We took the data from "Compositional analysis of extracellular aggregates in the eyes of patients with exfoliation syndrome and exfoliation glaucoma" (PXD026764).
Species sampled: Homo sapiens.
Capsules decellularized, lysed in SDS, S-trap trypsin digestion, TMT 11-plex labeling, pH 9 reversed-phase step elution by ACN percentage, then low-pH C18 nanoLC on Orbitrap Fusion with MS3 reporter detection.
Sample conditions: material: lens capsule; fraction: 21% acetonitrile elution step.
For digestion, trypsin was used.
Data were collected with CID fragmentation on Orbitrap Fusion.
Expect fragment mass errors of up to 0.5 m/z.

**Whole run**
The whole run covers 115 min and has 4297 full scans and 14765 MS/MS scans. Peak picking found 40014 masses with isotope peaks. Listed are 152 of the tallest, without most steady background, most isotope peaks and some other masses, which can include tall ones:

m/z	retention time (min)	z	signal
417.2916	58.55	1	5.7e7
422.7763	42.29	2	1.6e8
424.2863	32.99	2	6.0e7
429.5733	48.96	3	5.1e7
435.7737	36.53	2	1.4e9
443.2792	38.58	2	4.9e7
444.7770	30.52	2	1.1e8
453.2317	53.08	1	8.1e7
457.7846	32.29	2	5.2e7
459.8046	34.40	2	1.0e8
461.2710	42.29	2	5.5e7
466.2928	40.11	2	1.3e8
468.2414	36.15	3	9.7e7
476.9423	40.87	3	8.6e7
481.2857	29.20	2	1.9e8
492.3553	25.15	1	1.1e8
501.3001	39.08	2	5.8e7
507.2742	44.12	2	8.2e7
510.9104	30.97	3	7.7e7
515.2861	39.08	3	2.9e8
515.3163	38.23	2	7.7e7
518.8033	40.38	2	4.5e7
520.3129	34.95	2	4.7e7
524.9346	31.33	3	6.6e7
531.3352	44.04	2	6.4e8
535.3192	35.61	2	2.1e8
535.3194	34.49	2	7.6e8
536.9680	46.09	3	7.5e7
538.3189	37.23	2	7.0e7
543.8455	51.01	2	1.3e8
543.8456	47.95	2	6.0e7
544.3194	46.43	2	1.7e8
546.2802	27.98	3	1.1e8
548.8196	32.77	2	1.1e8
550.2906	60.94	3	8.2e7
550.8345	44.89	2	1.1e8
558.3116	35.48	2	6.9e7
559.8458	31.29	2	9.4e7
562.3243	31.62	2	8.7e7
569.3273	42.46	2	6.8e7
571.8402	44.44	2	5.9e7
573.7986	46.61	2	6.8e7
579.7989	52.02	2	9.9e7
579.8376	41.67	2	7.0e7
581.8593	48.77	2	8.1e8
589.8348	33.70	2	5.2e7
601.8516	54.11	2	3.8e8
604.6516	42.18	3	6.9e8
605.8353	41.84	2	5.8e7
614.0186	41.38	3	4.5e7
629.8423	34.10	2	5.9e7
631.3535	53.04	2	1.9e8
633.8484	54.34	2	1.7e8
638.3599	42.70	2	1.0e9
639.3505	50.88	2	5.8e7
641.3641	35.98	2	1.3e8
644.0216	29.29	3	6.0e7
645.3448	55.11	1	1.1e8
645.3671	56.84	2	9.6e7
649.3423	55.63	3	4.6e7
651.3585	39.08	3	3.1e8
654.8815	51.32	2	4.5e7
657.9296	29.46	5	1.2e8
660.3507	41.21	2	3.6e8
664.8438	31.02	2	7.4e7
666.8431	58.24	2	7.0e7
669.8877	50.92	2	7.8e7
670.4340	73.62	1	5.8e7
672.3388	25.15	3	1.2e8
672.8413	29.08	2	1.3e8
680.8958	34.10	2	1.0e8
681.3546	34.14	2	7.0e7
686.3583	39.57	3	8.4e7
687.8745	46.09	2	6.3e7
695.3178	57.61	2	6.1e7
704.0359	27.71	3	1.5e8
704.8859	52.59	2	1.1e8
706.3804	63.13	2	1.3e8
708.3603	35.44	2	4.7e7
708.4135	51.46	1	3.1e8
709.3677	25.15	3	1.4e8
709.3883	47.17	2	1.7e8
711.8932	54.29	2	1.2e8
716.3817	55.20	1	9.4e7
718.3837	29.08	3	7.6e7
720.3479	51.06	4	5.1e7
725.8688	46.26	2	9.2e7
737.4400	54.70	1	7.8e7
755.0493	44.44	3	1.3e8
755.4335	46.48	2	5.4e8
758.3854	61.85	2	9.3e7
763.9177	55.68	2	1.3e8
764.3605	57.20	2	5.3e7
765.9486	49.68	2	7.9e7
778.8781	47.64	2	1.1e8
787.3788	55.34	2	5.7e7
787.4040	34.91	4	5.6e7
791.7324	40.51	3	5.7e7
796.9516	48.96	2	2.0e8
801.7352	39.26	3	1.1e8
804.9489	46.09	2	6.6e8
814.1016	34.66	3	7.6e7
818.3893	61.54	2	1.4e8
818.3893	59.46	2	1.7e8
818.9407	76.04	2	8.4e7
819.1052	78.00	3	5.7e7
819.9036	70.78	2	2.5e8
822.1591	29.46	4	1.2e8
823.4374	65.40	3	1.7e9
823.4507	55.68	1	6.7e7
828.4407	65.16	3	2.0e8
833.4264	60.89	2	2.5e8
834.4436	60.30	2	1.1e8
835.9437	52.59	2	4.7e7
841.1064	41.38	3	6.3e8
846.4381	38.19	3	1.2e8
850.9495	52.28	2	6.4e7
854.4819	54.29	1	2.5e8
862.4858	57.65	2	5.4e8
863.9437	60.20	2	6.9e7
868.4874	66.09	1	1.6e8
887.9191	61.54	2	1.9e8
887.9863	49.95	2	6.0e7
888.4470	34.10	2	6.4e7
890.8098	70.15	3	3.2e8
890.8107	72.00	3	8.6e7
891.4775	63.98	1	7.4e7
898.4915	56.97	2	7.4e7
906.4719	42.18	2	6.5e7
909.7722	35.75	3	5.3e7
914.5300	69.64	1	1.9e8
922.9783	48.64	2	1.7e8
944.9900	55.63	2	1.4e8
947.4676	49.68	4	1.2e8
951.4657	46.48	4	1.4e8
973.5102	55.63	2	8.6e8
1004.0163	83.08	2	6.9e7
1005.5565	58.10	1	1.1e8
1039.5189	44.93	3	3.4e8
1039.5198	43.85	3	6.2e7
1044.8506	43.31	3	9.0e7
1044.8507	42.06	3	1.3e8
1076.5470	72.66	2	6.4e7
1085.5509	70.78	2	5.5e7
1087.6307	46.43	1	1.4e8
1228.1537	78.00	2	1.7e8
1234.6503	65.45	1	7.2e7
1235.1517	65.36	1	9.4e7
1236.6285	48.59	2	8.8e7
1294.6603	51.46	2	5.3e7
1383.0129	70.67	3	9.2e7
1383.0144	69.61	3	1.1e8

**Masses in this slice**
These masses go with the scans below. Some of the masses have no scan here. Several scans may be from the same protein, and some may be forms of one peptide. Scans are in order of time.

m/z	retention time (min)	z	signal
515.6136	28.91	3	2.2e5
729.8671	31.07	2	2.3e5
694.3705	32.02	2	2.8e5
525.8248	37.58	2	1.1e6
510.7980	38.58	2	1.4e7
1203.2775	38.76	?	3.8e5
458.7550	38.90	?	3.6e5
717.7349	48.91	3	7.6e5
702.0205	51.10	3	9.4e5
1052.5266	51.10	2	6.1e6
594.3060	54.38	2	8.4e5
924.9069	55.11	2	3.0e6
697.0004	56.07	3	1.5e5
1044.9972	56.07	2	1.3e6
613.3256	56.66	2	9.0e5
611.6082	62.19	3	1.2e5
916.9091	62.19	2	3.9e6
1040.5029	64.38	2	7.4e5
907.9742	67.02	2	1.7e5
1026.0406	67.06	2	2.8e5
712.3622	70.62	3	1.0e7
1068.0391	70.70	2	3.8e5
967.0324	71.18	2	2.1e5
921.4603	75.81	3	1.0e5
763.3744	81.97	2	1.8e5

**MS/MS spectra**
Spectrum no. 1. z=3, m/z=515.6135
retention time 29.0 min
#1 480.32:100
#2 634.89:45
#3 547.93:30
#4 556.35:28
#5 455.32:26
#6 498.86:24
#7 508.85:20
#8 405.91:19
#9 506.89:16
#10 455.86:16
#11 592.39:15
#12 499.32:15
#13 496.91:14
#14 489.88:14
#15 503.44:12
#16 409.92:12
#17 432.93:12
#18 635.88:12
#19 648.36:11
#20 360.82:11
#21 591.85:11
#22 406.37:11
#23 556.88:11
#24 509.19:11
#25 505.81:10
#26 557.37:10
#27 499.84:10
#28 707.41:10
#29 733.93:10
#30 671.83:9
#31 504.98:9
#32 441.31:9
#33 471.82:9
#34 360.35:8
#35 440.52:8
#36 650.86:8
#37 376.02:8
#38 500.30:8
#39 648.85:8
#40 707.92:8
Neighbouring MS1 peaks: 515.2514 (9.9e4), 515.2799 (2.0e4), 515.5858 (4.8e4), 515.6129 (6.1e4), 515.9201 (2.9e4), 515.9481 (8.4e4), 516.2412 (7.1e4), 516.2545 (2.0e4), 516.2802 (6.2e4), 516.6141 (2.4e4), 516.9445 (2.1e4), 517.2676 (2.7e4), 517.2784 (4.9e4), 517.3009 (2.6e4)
Possible peptides:
1. [TMT6plex]-HGQVC[Carbamidomethyl]VSN[Deamidated]GK[TMT6plex]: 0.90
Protein: Chordin-like protein 1 (CHRDL1, Q9BU40)
Assigned peaks:
* 634.89 = y4
* 547.93 = y3
* 405.91 = b5^2 or b2-H2O
* 496.91 = y7^2
* 432.93 = y2
* 635.88 = y4 13C
* 376.02 = y1

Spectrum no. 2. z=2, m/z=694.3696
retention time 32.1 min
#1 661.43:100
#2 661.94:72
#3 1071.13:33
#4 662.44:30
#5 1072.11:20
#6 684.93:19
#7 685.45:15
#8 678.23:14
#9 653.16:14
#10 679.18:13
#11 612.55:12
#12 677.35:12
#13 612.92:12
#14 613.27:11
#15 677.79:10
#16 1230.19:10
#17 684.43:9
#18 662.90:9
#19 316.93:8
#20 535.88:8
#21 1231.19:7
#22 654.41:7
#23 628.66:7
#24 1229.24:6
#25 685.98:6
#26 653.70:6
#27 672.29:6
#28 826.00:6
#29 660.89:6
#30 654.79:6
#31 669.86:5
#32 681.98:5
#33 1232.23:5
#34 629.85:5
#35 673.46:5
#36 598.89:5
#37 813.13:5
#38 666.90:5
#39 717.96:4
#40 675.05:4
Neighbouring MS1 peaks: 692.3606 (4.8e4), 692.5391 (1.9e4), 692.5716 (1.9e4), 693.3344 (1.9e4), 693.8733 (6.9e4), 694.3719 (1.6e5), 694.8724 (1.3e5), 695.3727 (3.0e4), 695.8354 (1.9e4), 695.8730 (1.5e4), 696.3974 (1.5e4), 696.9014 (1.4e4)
Possible peptides: not identified

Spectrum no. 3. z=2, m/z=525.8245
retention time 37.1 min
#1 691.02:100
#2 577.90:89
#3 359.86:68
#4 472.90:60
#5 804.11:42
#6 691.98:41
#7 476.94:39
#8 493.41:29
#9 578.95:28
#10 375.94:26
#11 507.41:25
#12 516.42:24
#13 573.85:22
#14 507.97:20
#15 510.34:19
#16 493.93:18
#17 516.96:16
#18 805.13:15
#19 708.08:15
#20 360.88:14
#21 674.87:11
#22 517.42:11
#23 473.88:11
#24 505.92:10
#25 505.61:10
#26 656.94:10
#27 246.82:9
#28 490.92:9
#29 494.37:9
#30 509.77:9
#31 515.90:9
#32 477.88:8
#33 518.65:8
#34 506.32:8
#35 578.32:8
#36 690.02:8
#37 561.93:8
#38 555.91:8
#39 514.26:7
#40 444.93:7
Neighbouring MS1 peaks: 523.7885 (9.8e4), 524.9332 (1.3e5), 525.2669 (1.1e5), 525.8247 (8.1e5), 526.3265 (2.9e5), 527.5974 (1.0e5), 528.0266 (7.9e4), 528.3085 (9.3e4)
Possible peptides:
1. M[Oxidation]VIITTK[TMT6plex]: 0.95
Protein: C-X-C motif chemokine 14 (CXCL14, O95715) (or a close relative)
Assigned peaks:
* 691.02 = y4
* 577.90 = y3
* 359.86 = b3
* 472.90 = b4
* 804.11 = y5
* 691.98 = y4 13C
* 476.94 = y2
* 375.94 = y1
* 516.42 = parent-H2O^2
* 573.85 = b5
* 805.13 = y5 13C
* 360.88 = b3 13C
* 473.88 = b4 13C
* 656.94 = b6-H2O
* 246.82 = b2
* 477.88 = y2 13C
* 555.91 = b5-H2O
* 444.93 = a4

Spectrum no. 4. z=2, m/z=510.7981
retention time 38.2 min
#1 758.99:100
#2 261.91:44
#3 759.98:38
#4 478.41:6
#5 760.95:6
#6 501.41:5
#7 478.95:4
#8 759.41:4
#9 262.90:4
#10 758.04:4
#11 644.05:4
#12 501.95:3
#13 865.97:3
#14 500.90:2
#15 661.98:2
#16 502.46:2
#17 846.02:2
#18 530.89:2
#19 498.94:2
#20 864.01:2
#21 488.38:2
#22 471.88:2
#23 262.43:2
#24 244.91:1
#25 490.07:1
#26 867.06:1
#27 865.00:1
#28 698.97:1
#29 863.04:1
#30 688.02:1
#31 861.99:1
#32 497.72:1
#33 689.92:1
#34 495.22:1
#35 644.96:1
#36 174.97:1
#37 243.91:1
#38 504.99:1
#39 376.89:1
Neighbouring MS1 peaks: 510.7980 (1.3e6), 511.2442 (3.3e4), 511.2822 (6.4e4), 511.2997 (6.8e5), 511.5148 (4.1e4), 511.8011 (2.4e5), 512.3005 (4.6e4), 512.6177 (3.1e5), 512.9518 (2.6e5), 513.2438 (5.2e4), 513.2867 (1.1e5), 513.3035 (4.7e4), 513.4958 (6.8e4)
Possible peptides:
1. [TMT6plex]-TSLIDSR: 0.90
Protein: Left-right determination factor 2 (LEFTY2, O00292) (or a close relative)
Assigned peaks:
* 758.99 = b5
* 261.91 = y2
* 501.41 = parent-H2O^2
* 644.05 = b4
* 644.96 = b4 13C

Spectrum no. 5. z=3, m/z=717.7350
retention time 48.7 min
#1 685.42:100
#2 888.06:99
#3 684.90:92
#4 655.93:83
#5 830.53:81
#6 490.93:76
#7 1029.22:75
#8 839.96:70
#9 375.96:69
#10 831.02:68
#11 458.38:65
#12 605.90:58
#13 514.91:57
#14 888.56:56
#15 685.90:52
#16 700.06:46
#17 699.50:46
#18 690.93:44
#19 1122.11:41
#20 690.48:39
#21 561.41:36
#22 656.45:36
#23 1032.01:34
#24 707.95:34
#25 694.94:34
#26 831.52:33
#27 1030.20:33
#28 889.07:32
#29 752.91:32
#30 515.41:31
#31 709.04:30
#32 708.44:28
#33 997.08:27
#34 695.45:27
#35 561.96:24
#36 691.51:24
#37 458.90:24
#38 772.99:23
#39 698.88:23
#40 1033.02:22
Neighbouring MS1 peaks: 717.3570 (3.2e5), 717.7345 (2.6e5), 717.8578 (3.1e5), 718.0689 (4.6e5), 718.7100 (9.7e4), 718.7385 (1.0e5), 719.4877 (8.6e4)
Possible peptides:
1. [TMT6plex]-AK[TMT6plex]EELPGQSFDN[Deamidated]K[TMT6plex]: 0.99
Protein: a variant or close relative of Chordin-like protein 1 (CHRDL1, Q9BU40)
Assigned peaks:
* 888.06 = b12^2
* 655.93 = b8^2
* 830.53 = b11^2
* 490.93 = y2
* 1029.22 = b5
* 839.96 = y5
* 375.96 = y1
* 458.38 = b4^2
* 605.90 = y3
* 700.06 = b9^2
* 1122.11 = y8
* 561.41 = y8^2
* 1030.20 = b5 13C
* 752.91 = y4
* 772.99 = b10^2

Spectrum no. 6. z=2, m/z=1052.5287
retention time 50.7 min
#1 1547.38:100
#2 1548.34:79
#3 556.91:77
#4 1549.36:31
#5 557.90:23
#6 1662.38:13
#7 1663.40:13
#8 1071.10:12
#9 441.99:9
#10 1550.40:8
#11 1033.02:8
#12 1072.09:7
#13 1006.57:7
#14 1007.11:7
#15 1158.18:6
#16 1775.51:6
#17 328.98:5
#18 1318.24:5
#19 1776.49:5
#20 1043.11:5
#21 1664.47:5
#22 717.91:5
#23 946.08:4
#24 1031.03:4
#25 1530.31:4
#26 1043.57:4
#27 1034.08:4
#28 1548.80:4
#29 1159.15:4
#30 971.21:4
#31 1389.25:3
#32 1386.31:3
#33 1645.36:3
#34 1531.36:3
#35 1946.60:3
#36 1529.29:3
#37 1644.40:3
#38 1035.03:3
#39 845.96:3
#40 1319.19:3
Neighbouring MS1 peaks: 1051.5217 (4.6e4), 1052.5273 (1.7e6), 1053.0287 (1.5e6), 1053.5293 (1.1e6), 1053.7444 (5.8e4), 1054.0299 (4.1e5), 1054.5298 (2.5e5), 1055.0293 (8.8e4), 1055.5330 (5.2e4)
Possible peptides:
1. [TMT6plex]-VLDGTAC[Carbamidomethyl]SPGAQGVC[Carbamidomethyl]VAGR: 0.99
Protein: ADAMTS-like protein 5 (ADAMTSL5, Q6ZMM2)
Assigned peaks:
* 1547.38 = y16
* 1548.34 = y16 13C
* 556.91 = b3
* 557.90 = b3 13C
* 1662.38 = y17
* 1663.40 = y17 13C
* 1071.10 = y11
* 441.99 = b2
* 1033.02 = b8
* 1072.09 = y11 13C
* 1158.18 = y12
* 1775.51 = y18
* 328.98 = b1
* 1318.24 = y13
* 1776.49 = y18 13C
* 1043.11 = parent-H2O^2
* 717.91 = y7
* 946.08 = b7
* 1530.31 = y16-NH3
* 1034.08 = b8 13C
* 1159.15 = y12 13C
* 1389.25 = y14
* 1386.31 = b12
* 1645.36 = y17-NH3
* 1531.36 = y16-NH3 13C
* 1529.29 = y16-H2O
* 1644.40 = y17-H2O
* 845.96 = y8
* 1319.19 = y13 13C

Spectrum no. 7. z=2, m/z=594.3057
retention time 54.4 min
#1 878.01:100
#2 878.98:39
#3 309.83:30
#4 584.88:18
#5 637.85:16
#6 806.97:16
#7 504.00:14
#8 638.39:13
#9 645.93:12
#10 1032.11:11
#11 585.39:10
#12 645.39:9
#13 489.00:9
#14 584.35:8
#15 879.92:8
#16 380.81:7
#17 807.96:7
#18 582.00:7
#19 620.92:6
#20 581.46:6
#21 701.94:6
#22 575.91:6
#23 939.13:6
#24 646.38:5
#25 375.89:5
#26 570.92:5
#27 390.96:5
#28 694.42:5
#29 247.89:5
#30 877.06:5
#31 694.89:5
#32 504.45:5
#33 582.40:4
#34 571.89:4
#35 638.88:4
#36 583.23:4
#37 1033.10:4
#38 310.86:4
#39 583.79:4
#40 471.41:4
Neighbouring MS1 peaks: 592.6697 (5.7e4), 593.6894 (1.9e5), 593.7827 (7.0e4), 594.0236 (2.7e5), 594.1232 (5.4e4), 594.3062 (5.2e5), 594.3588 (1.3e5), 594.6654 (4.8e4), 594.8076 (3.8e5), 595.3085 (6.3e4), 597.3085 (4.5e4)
Possible peptides:
1. [TMT6plex]-EYVWAPGH: 0.85
Protein: ADAMTS-like protein 5 (ADAMTSL5, Q6ZMM2)
Assigned peaks:
* 878.01 = b5
* 878.98 = b5 13C
* 309.83 = y3
* 584.88 = parent-H2O^2
* 806.97 = b4
* 504.00 = b2-H2O
* 1032.11 = b7
* 380.81 = y4
* 807.96 = b4 13C
* 620.92 = b3
* 1033.10 = b7 13C

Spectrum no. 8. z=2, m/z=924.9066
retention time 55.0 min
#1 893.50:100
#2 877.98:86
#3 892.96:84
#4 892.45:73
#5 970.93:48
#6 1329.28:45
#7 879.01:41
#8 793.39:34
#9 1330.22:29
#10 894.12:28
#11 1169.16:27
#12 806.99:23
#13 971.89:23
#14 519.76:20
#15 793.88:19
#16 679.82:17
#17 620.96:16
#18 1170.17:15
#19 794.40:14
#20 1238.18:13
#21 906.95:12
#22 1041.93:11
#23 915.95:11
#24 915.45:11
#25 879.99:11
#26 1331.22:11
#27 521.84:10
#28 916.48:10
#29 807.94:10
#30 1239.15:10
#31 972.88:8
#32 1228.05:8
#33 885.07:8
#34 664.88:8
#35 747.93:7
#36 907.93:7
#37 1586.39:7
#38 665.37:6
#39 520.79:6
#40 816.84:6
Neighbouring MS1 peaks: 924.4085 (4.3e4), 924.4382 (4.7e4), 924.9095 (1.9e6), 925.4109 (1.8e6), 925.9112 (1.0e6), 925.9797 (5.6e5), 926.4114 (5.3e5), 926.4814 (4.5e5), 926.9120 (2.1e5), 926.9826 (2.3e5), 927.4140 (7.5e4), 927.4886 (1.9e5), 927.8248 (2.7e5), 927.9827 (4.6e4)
Relative to scan 7, this peptide measures about 661.20 Da heavier. Recurring here: that scan's b3, b4 and b5. Moved by the same mass: that scan's y3 to 970.93 (y8 here), y4 to 1041.93 (y9 here).
Possible peptides:
1. [TMT6plex]-EYVWAPGHC[Carbamidomethyl]PC[Carbamidomethyl]PM[Oxidation]: 0.80
2. [TMT6plex]-EYVWAPGHC[Carbamidomethyl]PC[Carbamidomethyl]P[Oxidation]M: 0.15
Protein: ADAMTS-like protein 5 (ADAMTSL5, Q6ZMM2)
Assigned peaks, assuming the first:
* 877.98 = b5
* 970.93 = y8
* 1329.28 = b9
* 879.01 = b5 13C
* 793.39 = b11^2
* 1330.22 = b9 13C
* 1169.16 = b8
* 806.99 = b4
* 971.89 = y8 13C
* 519.76 = y4
* 679.82 = y5
* 620.96 = b3
* 1170.17 = b8 13C
* 1041.93 = y9
* 915.45 = parent-H2O^2
* 521.84 = b2
* 807.94 = b4 13C
* 1228.05 = y10
* 664.88 = b9^2
* 1586.39 = b11
* 520.79 = y4 13C
* 816.84 = y6

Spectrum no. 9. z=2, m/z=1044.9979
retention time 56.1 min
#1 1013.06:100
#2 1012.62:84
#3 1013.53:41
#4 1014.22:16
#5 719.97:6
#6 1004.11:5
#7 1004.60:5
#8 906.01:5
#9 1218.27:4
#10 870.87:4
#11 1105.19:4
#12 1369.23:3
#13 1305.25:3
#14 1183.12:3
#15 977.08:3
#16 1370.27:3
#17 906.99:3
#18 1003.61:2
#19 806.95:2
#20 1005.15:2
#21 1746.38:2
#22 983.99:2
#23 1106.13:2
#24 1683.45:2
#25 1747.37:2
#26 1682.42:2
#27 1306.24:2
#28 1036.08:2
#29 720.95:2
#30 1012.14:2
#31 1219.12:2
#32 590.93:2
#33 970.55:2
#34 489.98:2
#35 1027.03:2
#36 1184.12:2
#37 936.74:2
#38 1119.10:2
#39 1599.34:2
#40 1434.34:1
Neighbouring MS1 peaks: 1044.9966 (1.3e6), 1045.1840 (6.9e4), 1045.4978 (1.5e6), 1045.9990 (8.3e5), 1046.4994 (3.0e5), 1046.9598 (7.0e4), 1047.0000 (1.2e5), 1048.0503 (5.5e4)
Possible peptides:
1. [TMT6plex]-IFTEGEAQISQM[Oxidation]C[Carbamidomethyl]SSR: 0.90
Protein: Chordin-like protein 1 (CHRDL1, Q9BU40)
Assigned peaks:
* 719.97 = b4
* 906.01 = b6
* 1218.27 = b9
* 870.87 = y7
* 1105.19 = b8
* 1369.23 = y12
* 1305.25 = b10
* 1183.12 = y10
* 977.08 = b7
* 1370.27 = y12 13C
* 906.99 = b6 13C
* 1746.38 = y15
* 983.99 = y8
* 1106.13 = b8 13C
* 1747.37 = y15 13C
* 1306.24 = b10 13C
* 720.95 = b4 13C
* 1219.12 = b9 13C
* 590.93 = b3
* 489.98 = b2
* 1184.12 = y10 13C

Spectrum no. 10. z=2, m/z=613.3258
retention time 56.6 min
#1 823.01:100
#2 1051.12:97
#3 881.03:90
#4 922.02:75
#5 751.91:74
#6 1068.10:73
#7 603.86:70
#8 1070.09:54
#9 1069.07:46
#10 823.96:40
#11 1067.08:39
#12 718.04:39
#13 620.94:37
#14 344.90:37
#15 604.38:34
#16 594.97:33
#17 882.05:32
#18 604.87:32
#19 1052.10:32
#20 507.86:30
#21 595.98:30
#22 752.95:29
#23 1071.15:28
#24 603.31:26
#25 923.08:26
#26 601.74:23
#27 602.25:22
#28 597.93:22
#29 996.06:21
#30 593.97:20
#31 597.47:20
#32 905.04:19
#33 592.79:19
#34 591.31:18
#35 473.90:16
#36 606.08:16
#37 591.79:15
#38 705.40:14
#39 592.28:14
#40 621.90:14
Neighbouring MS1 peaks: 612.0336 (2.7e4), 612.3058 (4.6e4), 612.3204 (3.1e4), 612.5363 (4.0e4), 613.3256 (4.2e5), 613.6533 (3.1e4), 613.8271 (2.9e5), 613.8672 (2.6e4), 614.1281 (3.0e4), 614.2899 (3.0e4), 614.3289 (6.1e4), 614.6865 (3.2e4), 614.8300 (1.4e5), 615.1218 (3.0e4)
Possible peptides:
1. [TMT6plex]-DYLMAVQ[Deamidated]R: 0.95
Protein: ADAMTS-like protein 5 (ADAMTSL5, Q6ZMM2)
Assigned peaks:
* 823.01 = b5
* 1051.12 = b7
* 881.03 = y7
* 922.02 = b6
* 751.91 = b4
* 603.86 = parent-H2O^2
* 823.96 = b5 13C
* 718.04 = y6
* 620.94 = b3
* 344.90 = b1
* 882.05 = y7 13C
* 1052.10 = b7 13C
* 507.86 = b2
* 752.95 = b4 13C
* 923.08 = b6 13C
* 473.90 = y4
* 621.90 = b3 13C

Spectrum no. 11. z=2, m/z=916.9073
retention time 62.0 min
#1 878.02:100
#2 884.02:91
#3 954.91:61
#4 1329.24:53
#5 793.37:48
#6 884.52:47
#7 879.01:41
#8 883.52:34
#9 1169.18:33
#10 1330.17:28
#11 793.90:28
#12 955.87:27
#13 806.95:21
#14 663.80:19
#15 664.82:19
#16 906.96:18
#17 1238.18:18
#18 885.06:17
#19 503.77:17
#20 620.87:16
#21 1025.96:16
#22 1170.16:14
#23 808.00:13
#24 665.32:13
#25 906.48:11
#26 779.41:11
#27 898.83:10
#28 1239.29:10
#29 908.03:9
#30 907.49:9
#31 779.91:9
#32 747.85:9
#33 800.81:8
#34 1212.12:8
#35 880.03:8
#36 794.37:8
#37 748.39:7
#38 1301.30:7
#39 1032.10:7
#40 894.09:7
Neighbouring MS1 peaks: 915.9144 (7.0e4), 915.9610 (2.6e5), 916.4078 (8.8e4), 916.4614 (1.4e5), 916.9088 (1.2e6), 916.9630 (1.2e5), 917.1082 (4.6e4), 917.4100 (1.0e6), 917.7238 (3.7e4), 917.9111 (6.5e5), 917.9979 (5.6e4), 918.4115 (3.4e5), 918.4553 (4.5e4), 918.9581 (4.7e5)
Relative to scan 7, this peptide measures about 645.20 Da heavier. The peaks in common include that scan's b3, b4, b5 and b7. Shifted by that mass: that scan's y3 to 954.91 (y8 here), y4 to 1025.96 (y9 here).
Possible peptides:
1. [TMT6plex]-EYVWAPGHC[Carbamidomethyl]PC[Carbamidomethyl]PM: 0.95
Protein: ADAMTS-like protein 5 (ADAMTSL5, Q6ZMM2)
Assigned peaks:
* 878.02 = b5
* 954.91 = y8
* 1329.24 = b9
* 793.37 = b11^2
* 879.01 = b5 13C
* 1169.18 = b8
* 1330.17 = b9 13C
* 955.87 = y8 13C
* 806.95 = b4
* 663.80 = y5
* 503.77 = y4
* 620.87 = b3
* 1025.96 = y9
* 1170.16 = b8 13C
* 808.00 = b4 13C
* 800.81 = y6
* 1212.12 = y10
* 1301.30 = a9
* 1032.10 = b7

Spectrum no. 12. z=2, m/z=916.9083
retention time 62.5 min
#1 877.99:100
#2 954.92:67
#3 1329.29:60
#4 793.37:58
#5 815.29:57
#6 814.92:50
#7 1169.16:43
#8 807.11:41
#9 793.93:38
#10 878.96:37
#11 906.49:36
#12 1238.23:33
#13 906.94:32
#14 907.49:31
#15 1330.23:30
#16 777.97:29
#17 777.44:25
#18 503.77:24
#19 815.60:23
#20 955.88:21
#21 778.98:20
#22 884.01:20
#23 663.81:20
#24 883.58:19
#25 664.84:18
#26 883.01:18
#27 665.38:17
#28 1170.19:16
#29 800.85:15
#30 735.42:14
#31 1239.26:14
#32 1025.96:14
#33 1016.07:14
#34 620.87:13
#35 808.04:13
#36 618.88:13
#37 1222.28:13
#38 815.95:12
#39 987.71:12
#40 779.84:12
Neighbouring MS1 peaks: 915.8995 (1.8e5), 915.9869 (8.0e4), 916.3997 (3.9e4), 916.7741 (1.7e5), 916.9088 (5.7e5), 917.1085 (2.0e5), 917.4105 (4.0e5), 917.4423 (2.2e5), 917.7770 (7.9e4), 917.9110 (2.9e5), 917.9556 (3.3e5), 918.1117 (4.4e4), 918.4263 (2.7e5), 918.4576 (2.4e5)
Same precursor as scan 11. The peaks in common include that scan's b5, b8, b9, y4, y5, y6, y8 and y9.
Possible peptides:
1. [TMT6plex]-EYVWAPGHC[Carbamidomethyl]PC[Carbamidomethyl]PM: 0.95
Protein: ADAMTS-like protein 5 (ADAMTSL5, Q6ZMM2)
Assigned peaks:
* 877.99 = b5
* 954.92 = y8
* 1329.29 = b9
* 1169.16 = b8
* 807.11 = b4
* 878.96 = b5 13C
* 1330.23 = b9 13C
* 503.77 = y4
* 955.88 = y8 13C
* 663.81 = y5
* 1170.19 = b8 13C
* 800.85 = y6
* 1025.96 = y9
* 620.87 = b3
* 808.04 = b4 13C

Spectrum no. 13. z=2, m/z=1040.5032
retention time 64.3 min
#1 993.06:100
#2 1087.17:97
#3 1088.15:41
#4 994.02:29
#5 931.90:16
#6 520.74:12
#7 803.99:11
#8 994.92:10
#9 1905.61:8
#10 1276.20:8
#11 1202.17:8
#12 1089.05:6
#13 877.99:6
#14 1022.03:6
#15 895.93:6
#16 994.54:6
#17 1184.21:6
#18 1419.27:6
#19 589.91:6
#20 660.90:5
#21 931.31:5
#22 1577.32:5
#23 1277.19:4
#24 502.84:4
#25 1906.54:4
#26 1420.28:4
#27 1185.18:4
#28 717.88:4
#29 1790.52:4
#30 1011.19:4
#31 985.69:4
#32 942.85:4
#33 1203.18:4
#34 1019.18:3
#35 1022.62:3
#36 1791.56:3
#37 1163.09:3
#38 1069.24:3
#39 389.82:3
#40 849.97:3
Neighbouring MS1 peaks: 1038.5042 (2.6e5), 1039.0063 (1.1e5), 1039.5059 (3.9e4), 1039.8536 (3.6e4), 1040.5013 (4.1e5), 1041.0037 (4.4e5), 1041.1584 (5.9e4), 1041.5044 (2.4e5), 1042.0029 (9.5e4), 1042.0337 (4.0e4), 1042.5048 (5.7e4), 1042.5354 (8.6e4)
Possible peptides:
1. [TMT6plex]-C[Carbamidomethyl]LSAGC[Carbamidomethyl]DGLLGSGALEDR: 0.99
Protein: ADAMTS-like protein 5 (ADAMTSL5, Q6ZMM2)
Assigned peaks:
* 993.06 = b7
* 1087.17 = y11
* 1088.15 = y11 13C
* 994.02 = b7 13C
* 803.99 = y8
* 1905.61 = b17
* 1276.20 = b10
* 1202.17 = y12
* 877.99 = b6
* 1022.03 = a8
* 1184.21 = y12-H2O
* 1419.27 = y14
* 589.91 = b3
* 660.90 = b4
* 1577.32 = y16
* 1277.19 = b10 13C
* 502.84 = b2
* 1906.54 = b17 13C
* 1420.28 = b12
* 717.88 = b5
* 1790.52 = b16
* 1203.18 = y12 13C
* 1791.56 = b16 13C
* 1163.09 = b9
* 1069.24 = y11-H2O
* 389.82 = b1
* 849.97 = a6

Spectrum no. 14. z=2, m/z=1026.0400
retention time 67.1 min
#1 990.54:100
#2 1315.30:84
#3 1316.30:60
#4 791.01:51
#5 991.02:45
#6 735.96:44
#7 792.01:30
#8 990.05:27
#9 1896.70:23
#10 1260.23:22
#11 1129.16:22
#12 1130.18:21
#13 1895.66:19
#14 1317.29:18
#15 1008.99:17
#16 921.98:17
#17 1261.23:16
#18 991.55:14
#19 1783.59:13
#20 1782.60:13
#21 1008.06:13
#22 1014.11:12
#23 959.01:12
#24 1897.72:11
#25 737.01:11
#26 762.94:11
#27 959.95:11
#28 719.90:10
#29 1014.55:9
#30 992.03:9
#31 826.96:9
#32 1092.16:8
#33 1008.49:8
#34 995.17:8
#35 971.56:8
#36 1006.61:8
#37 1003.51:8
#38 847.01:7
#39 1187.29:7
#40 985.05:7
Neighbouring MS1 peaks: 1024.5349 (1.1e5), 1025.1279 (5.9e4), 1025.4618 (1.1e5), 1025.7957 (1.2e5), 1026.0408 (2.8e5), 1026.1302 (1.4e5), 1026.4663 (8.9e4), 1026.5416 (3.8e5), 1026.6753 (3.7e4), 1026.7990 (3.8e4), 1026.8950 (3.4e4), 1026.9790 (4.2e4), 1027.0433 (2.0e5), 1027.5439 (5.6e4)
Possible peptides:
1. [TMT6plex]-FASQGAPAGLGEPQLELH: 0.55
Protein: Left-right determination factor 2 (LEFTY2, O00292) (or a close relative), if the peptide is right
Assigned peaks:
* 1315.30 = b12
* 1316.30 = b12 13C
* 791.01 = b6
* 735.96 = y6
* 792.01 = b6 13C
* 1896.70 = b17 13C
* 1260.23 = y12
* 1129.16 = b10
* 1895.66 = b17
* 921.98 = y8
* 1261.23 = y12 13C
* 1783.59 = b16 13C
* 1782.60 = b16
* 737.01 = y6 13C
* 762.94 = a6
* 719.90 = b5
* 1092.16 = y10
* 847.01 = y7-H2O

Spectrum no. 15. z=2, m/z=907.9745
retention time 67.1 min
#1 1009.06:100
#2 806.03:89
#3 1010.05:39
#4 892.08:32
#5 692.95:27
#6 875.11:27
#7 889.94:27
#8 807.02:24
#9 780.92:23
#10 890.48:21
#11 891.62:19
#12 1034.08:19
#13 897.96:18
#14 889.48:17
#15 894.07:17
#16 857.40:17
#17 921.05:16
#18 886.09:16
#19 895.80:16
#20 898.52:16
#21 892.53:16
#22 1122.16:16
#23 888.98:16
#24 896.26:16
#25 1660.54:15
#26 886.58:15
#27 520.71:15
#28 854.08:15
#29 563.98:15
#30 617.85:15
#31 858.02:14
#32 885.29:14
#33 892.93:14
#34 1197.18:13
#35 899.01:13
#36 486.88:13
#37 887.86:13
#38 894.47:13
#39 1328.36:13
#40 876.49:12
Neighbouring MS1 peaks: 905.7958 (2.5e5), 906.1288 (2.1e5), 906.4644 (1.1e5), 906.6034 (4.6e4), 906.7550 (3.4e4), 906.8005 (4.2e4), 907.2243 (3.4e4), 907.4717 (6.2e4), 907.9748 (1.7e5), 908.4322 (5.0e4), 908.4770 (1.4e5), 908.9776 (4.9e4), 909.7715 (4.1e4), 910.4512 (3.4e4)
Possible peptides:
1. [TMT6plex]-QEMYIDLQ[Deamidated]GMK[TMT6plex]: 0.98
Protein: Left-right determination factor 2 (LEFTY2, O00292) (or a close relative)
Assigned peaks:
* 1009.06 = b6
* 806.03 = y5
* 1010.05 = b6 13C
* 692.95 = y4
* 807.02 = y5 13C
* 780.92 = b4
* 1034.08 = y7
* 894.07 = b5
* 921.05 = y6
* 898.52 = parent-H2O^2
* 1122.16 = b7
* 563.98 = y3
* 617.85 = b3
* 1197.18 = y8
* 486.88 = b2
* 1328.36 = y9

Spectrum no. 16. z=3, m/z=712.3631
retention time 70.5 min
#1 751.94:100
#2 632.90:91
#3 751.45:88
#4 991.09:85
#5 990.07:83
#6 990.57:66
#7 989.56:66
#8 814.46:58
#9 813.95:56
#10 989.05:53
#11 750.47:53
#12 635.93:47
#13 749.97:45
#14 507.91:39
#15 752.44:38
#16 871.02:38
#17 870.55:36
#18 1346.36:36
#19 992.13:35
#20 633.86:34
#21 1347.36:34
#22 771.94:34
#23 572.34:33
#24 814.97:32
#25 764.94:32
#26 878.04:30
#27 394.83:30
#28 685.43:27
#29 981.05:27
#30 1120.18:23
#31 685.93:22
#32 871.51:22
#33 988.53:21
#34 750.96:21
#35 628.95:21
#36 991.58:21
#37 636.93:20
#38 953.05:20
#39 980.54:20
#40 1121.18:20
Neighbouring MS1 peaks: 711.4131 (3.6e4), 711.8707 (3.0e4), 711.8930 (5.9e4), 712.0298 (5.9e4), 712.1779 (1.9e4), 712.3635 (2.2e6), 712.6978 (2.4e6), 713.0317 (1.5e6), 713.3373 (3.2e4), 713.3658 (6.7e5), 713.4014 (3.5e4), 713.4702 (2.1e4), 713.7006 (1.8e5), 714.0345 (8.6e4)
Possible peptides:
1. [TMT6plex]-GC[Carbamidomethyl]ADRPEELLEQLYGR: 0.99
Protein: Interleukin-17D (IL17D, Q8TAD2)
Assigned peaks:
* 751.94 = y12^2
* 632.90 = b4
* 991.09 = y8
* 814.46 = b12^2
* 750.47 = b11^2
* 635.93 = y5
* 507.91 = y4
* 871.02 = b13^2
* 1346.36 = y11
* 633.86 = b4 13C
* 1347.36 = y11 13C
* 572.34 = b8^2
* 764.94 = y6
* 878.04 = y7
* 394.83 = y3
* 685.43 = b10^2
* 981.05 = b15^2
* 1120.18 = y9
* 628.95 = b9^2
* 636.93 = y5 13C
* 1121.18 = y9 13C

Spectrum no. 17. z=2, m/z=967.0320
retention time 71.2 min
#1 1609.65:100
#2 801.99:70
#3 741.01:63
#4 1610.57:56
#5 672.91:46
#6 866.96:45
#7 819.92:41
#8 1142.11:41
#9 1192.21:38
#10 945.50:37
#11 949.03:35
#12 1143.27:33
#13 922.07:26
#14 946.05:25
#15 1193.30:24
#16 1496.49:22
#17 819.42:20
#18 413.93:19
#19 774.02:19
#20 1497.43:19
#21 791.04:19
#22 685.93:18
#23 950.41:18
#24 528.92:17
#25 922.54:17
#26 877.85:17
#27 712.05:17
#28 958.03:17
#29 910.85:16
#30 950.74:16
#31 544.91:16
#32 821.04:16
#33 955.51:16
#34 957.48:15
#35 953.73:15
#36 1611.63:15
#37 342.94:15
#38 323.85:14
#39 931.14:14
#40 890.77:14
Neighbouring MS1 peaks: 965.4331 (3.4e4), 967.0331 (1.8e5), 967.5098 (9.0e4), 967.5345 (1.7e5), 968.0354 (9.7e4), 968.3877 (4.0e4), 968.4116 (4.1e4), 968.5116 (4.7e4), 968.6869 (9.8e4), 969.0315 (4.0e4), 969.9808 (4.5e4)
Possible peptides:
1. [TMT6plex]-LVSPDGTQDQLLLPHA: 0.40
Protein: ADAMTS-like protein 5 (ADAMTSL5, Q6ZMM2), if the peptide is right
Assigned peaks:
* 1609.65 = b13
* 741.01 = b5
* 1610.57 = b13 13C
* 1142.11 = b9
* 1192.21 = y11
* 1143.27 = b9 13C
* 922.07 = b15^2
* 1193.30 = y11 13C
* 1496.49 = b12
* 413.93 = a2
* 774.02 = y7-NH3
* 1497.43 = b12 13C
* 791.04 = y7
* 528.92 = b3
* 342.94 = b1
* 323.85 = y3

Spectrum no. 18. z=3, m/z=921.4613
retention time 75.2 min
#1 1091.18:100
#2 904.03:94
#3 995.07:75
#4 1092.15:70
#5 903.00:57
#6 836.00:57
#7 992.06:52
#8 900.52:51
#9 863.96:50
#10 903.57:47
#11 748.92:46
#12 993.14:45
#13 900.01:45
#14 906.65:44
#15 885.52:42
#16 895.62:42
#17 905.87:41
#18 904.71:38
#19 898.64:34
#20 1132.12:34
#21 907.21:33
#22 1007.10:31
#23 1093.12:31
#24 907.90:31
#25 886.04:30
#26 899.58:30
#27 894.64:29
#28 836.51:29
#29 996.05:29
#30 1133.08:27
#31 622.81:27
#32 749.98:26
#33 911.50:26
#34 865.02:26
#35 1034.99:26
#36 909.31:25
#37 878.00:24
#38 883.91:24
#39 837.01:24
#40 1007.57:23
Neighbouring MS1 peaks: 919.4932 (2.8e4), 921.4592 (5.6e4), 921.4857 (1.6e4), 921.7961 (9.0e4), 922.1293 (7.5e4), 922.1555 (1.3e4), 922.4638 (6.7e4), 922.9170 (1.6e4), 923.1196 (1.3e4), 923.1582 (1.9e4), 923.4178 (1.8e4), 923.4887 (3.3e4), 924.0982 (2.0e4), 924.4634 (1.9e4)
Possible peptides:
1. [TMT6plex]-IQ[Deamidated]GGYENVPTIDIHMNQ[Deamidated]IGFER: 0.25
2. [TMT6plex]-IQGGYEN[Deamidated]VPTIDIHMNQ[Deamidated]IGFER: 0.05
Protein: Procollagen-lysine,2-oxoglutarate 5-dioxygenase 1 (PLOD1, Q02809), if the peptide is right
Assigned peaks, assuming the first:
* 1091.18 = b8
* 995.07 = y8
* 1092.15 = b8 13C
* 836.00 = y14^2
* 992.06 = b7
* 863.96 = y7
* 748.92 = b5
* 885.52 = y15^2
* 1132.12 = y9
* 996.05 = y8 13C
* 1133.08 = y9 13C
* 622.81 = y10^2 or y16-H2O^3
* 865.02 = y7 13C
* 878.00 = b6
* 1007.57 = y17^2

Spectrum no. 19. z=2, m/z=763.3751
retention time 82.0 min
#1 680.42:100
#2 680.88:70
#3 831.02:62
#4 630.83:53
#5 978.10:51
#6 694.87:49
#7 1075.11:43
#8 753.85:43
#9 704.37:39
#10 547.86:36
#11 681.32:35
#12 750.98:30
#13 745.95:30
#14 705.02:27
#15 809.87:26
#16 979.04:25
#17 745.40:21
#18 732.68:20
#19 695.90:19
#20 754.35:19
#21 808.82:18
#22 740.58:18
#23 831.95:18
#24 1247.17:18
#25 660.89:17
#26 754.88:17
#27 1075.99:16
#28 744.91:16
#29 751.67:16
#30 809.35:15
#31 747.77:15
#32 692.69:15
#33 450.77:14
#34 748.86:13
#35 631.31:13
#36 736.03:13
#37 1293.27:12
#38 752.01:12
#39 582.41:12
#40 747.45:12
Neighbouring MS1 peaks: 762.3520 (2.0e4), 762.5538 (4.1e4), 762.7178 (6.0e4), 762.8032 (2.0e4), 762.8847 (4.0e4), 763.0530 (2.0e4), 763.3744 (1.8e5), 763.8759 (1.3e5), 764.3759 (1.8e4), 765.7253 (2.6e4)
Possible peptides:
1. [TMT6plex]-GC[Carbamidomethyl]LTGLFGEEDV: 0.35
Protein: Interleukin-17D (IL17D, Q8TAD2), if the peptide is right
Assigned peaks:
* 831.02 = b6
* 978.10 = b7
* 694.87 = y6
* 547.86 = y5
* 979.04 = b7 13C
* 695.90 = y6 13C
* 754.35 = parent-H2O^2
* 831.95 = b6 13C
* 660.89 = b4
* 1293.27 = b10

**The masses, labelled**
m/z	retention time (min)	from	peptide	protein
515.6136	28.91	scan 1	[TMT6plex]-HGQVC[Carbamidomethyl]VSN[Deamidated]GK[TMT6plex]	CHRDL1
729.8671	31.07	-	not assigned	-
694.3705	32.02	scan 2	not assigned	-
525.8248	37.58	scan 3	M[Oxidation]VIITTK[TMT6plex]	CXCL14 (or a close relative)
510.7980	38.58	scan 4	[TMT6plex]-TSLIDSR	LEFTY2 (or a close relative)
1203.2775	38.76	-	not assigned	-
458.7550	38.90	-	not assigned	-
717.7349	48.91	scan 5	[TMT6plex]-AK[TMT6plex]EELPGQSFDN[Deamidated]K[TMT6plex]	a variant or close relative of CHRDL1
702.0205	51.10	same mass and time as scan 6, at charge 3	[TMT6plex]-VLDGTAC[Carbamidomethyl]SPGAQGVC[Carbamidomethyl]VAGR	ADAMTSL5
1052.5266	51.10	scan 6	[TMT6plex]-VLDGTAC[Carbamidomethyl]SPGAQGVC[Carbamidomethyl]VAGR	ADAMTSL5
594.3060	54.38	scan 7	[TMT6plex]-EYVWAPGH	ADAMTSL5
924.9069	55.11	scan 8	[TMT6plex]-EYVWAPGHC[Carbamidomethyl]PC[Carbamidomethyl]PM[Oxidation] (site uncertain)	ADAMTSL5
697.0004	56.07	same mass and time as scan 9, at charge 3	[TMT6plex]-IFTEGEAQISQM[Oxidation]C[Carbamidomethyl]SSR	CHRDL1
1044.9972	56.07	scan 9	[TMT6plex]-IFTEGEAQISQM[Oxidation]C[Carbamidomethyl]SSR	CHRDL1
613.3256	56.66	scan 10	[TMT6plex]-DYLMAVQ[Deamidated]R	ADAMTSL5
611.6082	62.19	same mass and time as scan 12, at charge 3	[TMT6plex]-EYVWAPGHC[Carbamidomethyl]PC[Carbamidomethyl]PM	ADAMTSL5
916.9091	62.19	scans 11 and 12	[TMT6plex]-EYVWAPGHC[Carbamidomethyl]PC[Carbamidomethyl]PM	ADAMTSL5
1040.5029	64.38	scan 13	[TMT6plex]-C[Carbamidomethyl]LSAGC[Carbamidomethyl]DGLLGSGALEDR	ADAMTSL5
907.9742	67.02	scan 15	[TMT6plex]-QEMYIDLQ[Deamidated]GMK[TMT6plex]	LEFTY2 (or a close relative)
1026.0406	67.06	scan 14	[TMT6plex]-FASQGAPAGLGEPQLELH (uncertain)	LEFTY2 (or a close relative), if the peptide is right
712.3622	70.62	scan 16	[TMT6plex]-GC[Carbamidomethyl]ADRPEELLEQLYGR	IL17D
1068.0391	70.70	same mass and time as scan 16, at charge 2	[TMT6plex]-GC[Carbamidomethyl]ADRPEELLEQLYGR	IL17D
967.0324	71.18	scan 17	[TMT6plex]-LVSPDGTQDQLLLPHA (only a guess)	ADAMTSL5, if the peptide is right
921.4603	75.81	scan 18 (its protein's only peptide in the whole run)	[TMT6plex]-IQ[Deamidated]GGYENVPTIDIHMNQ[Deamidated]IGFER (only a guess)	PLOD1, if the peptide is right (rests on one peptide)
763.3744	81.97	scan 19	[TMT6plex]-GC[Carbamidomethyl]LTGLFGEEDV (only a guess)	IL17D, if the peptide is right

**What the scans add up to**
- Scans 1, 5 and 9: 3 peptides of Chordin-like protein 1 (CHRDL1, Q9BU40) or of its close relatives.
- Scans 4 and 15: 2 peptides of Left-right determination factor 2 (LEFTY2, O00292). These scans cover residues 160-166 and 266-276 of its 366 residues. Each could also come from a close relative. Scan 14 may belong here too.
- Scans 6, 7, 8, 10, 11, 12 and 13: 5 peptides of ADAMTS-like protein 5 (ADAMTSL5, Q6ZMM2). These scans cover residues 153-189, 417-429 and 435-442 of its 481 residues. Scan 17 may belong here too.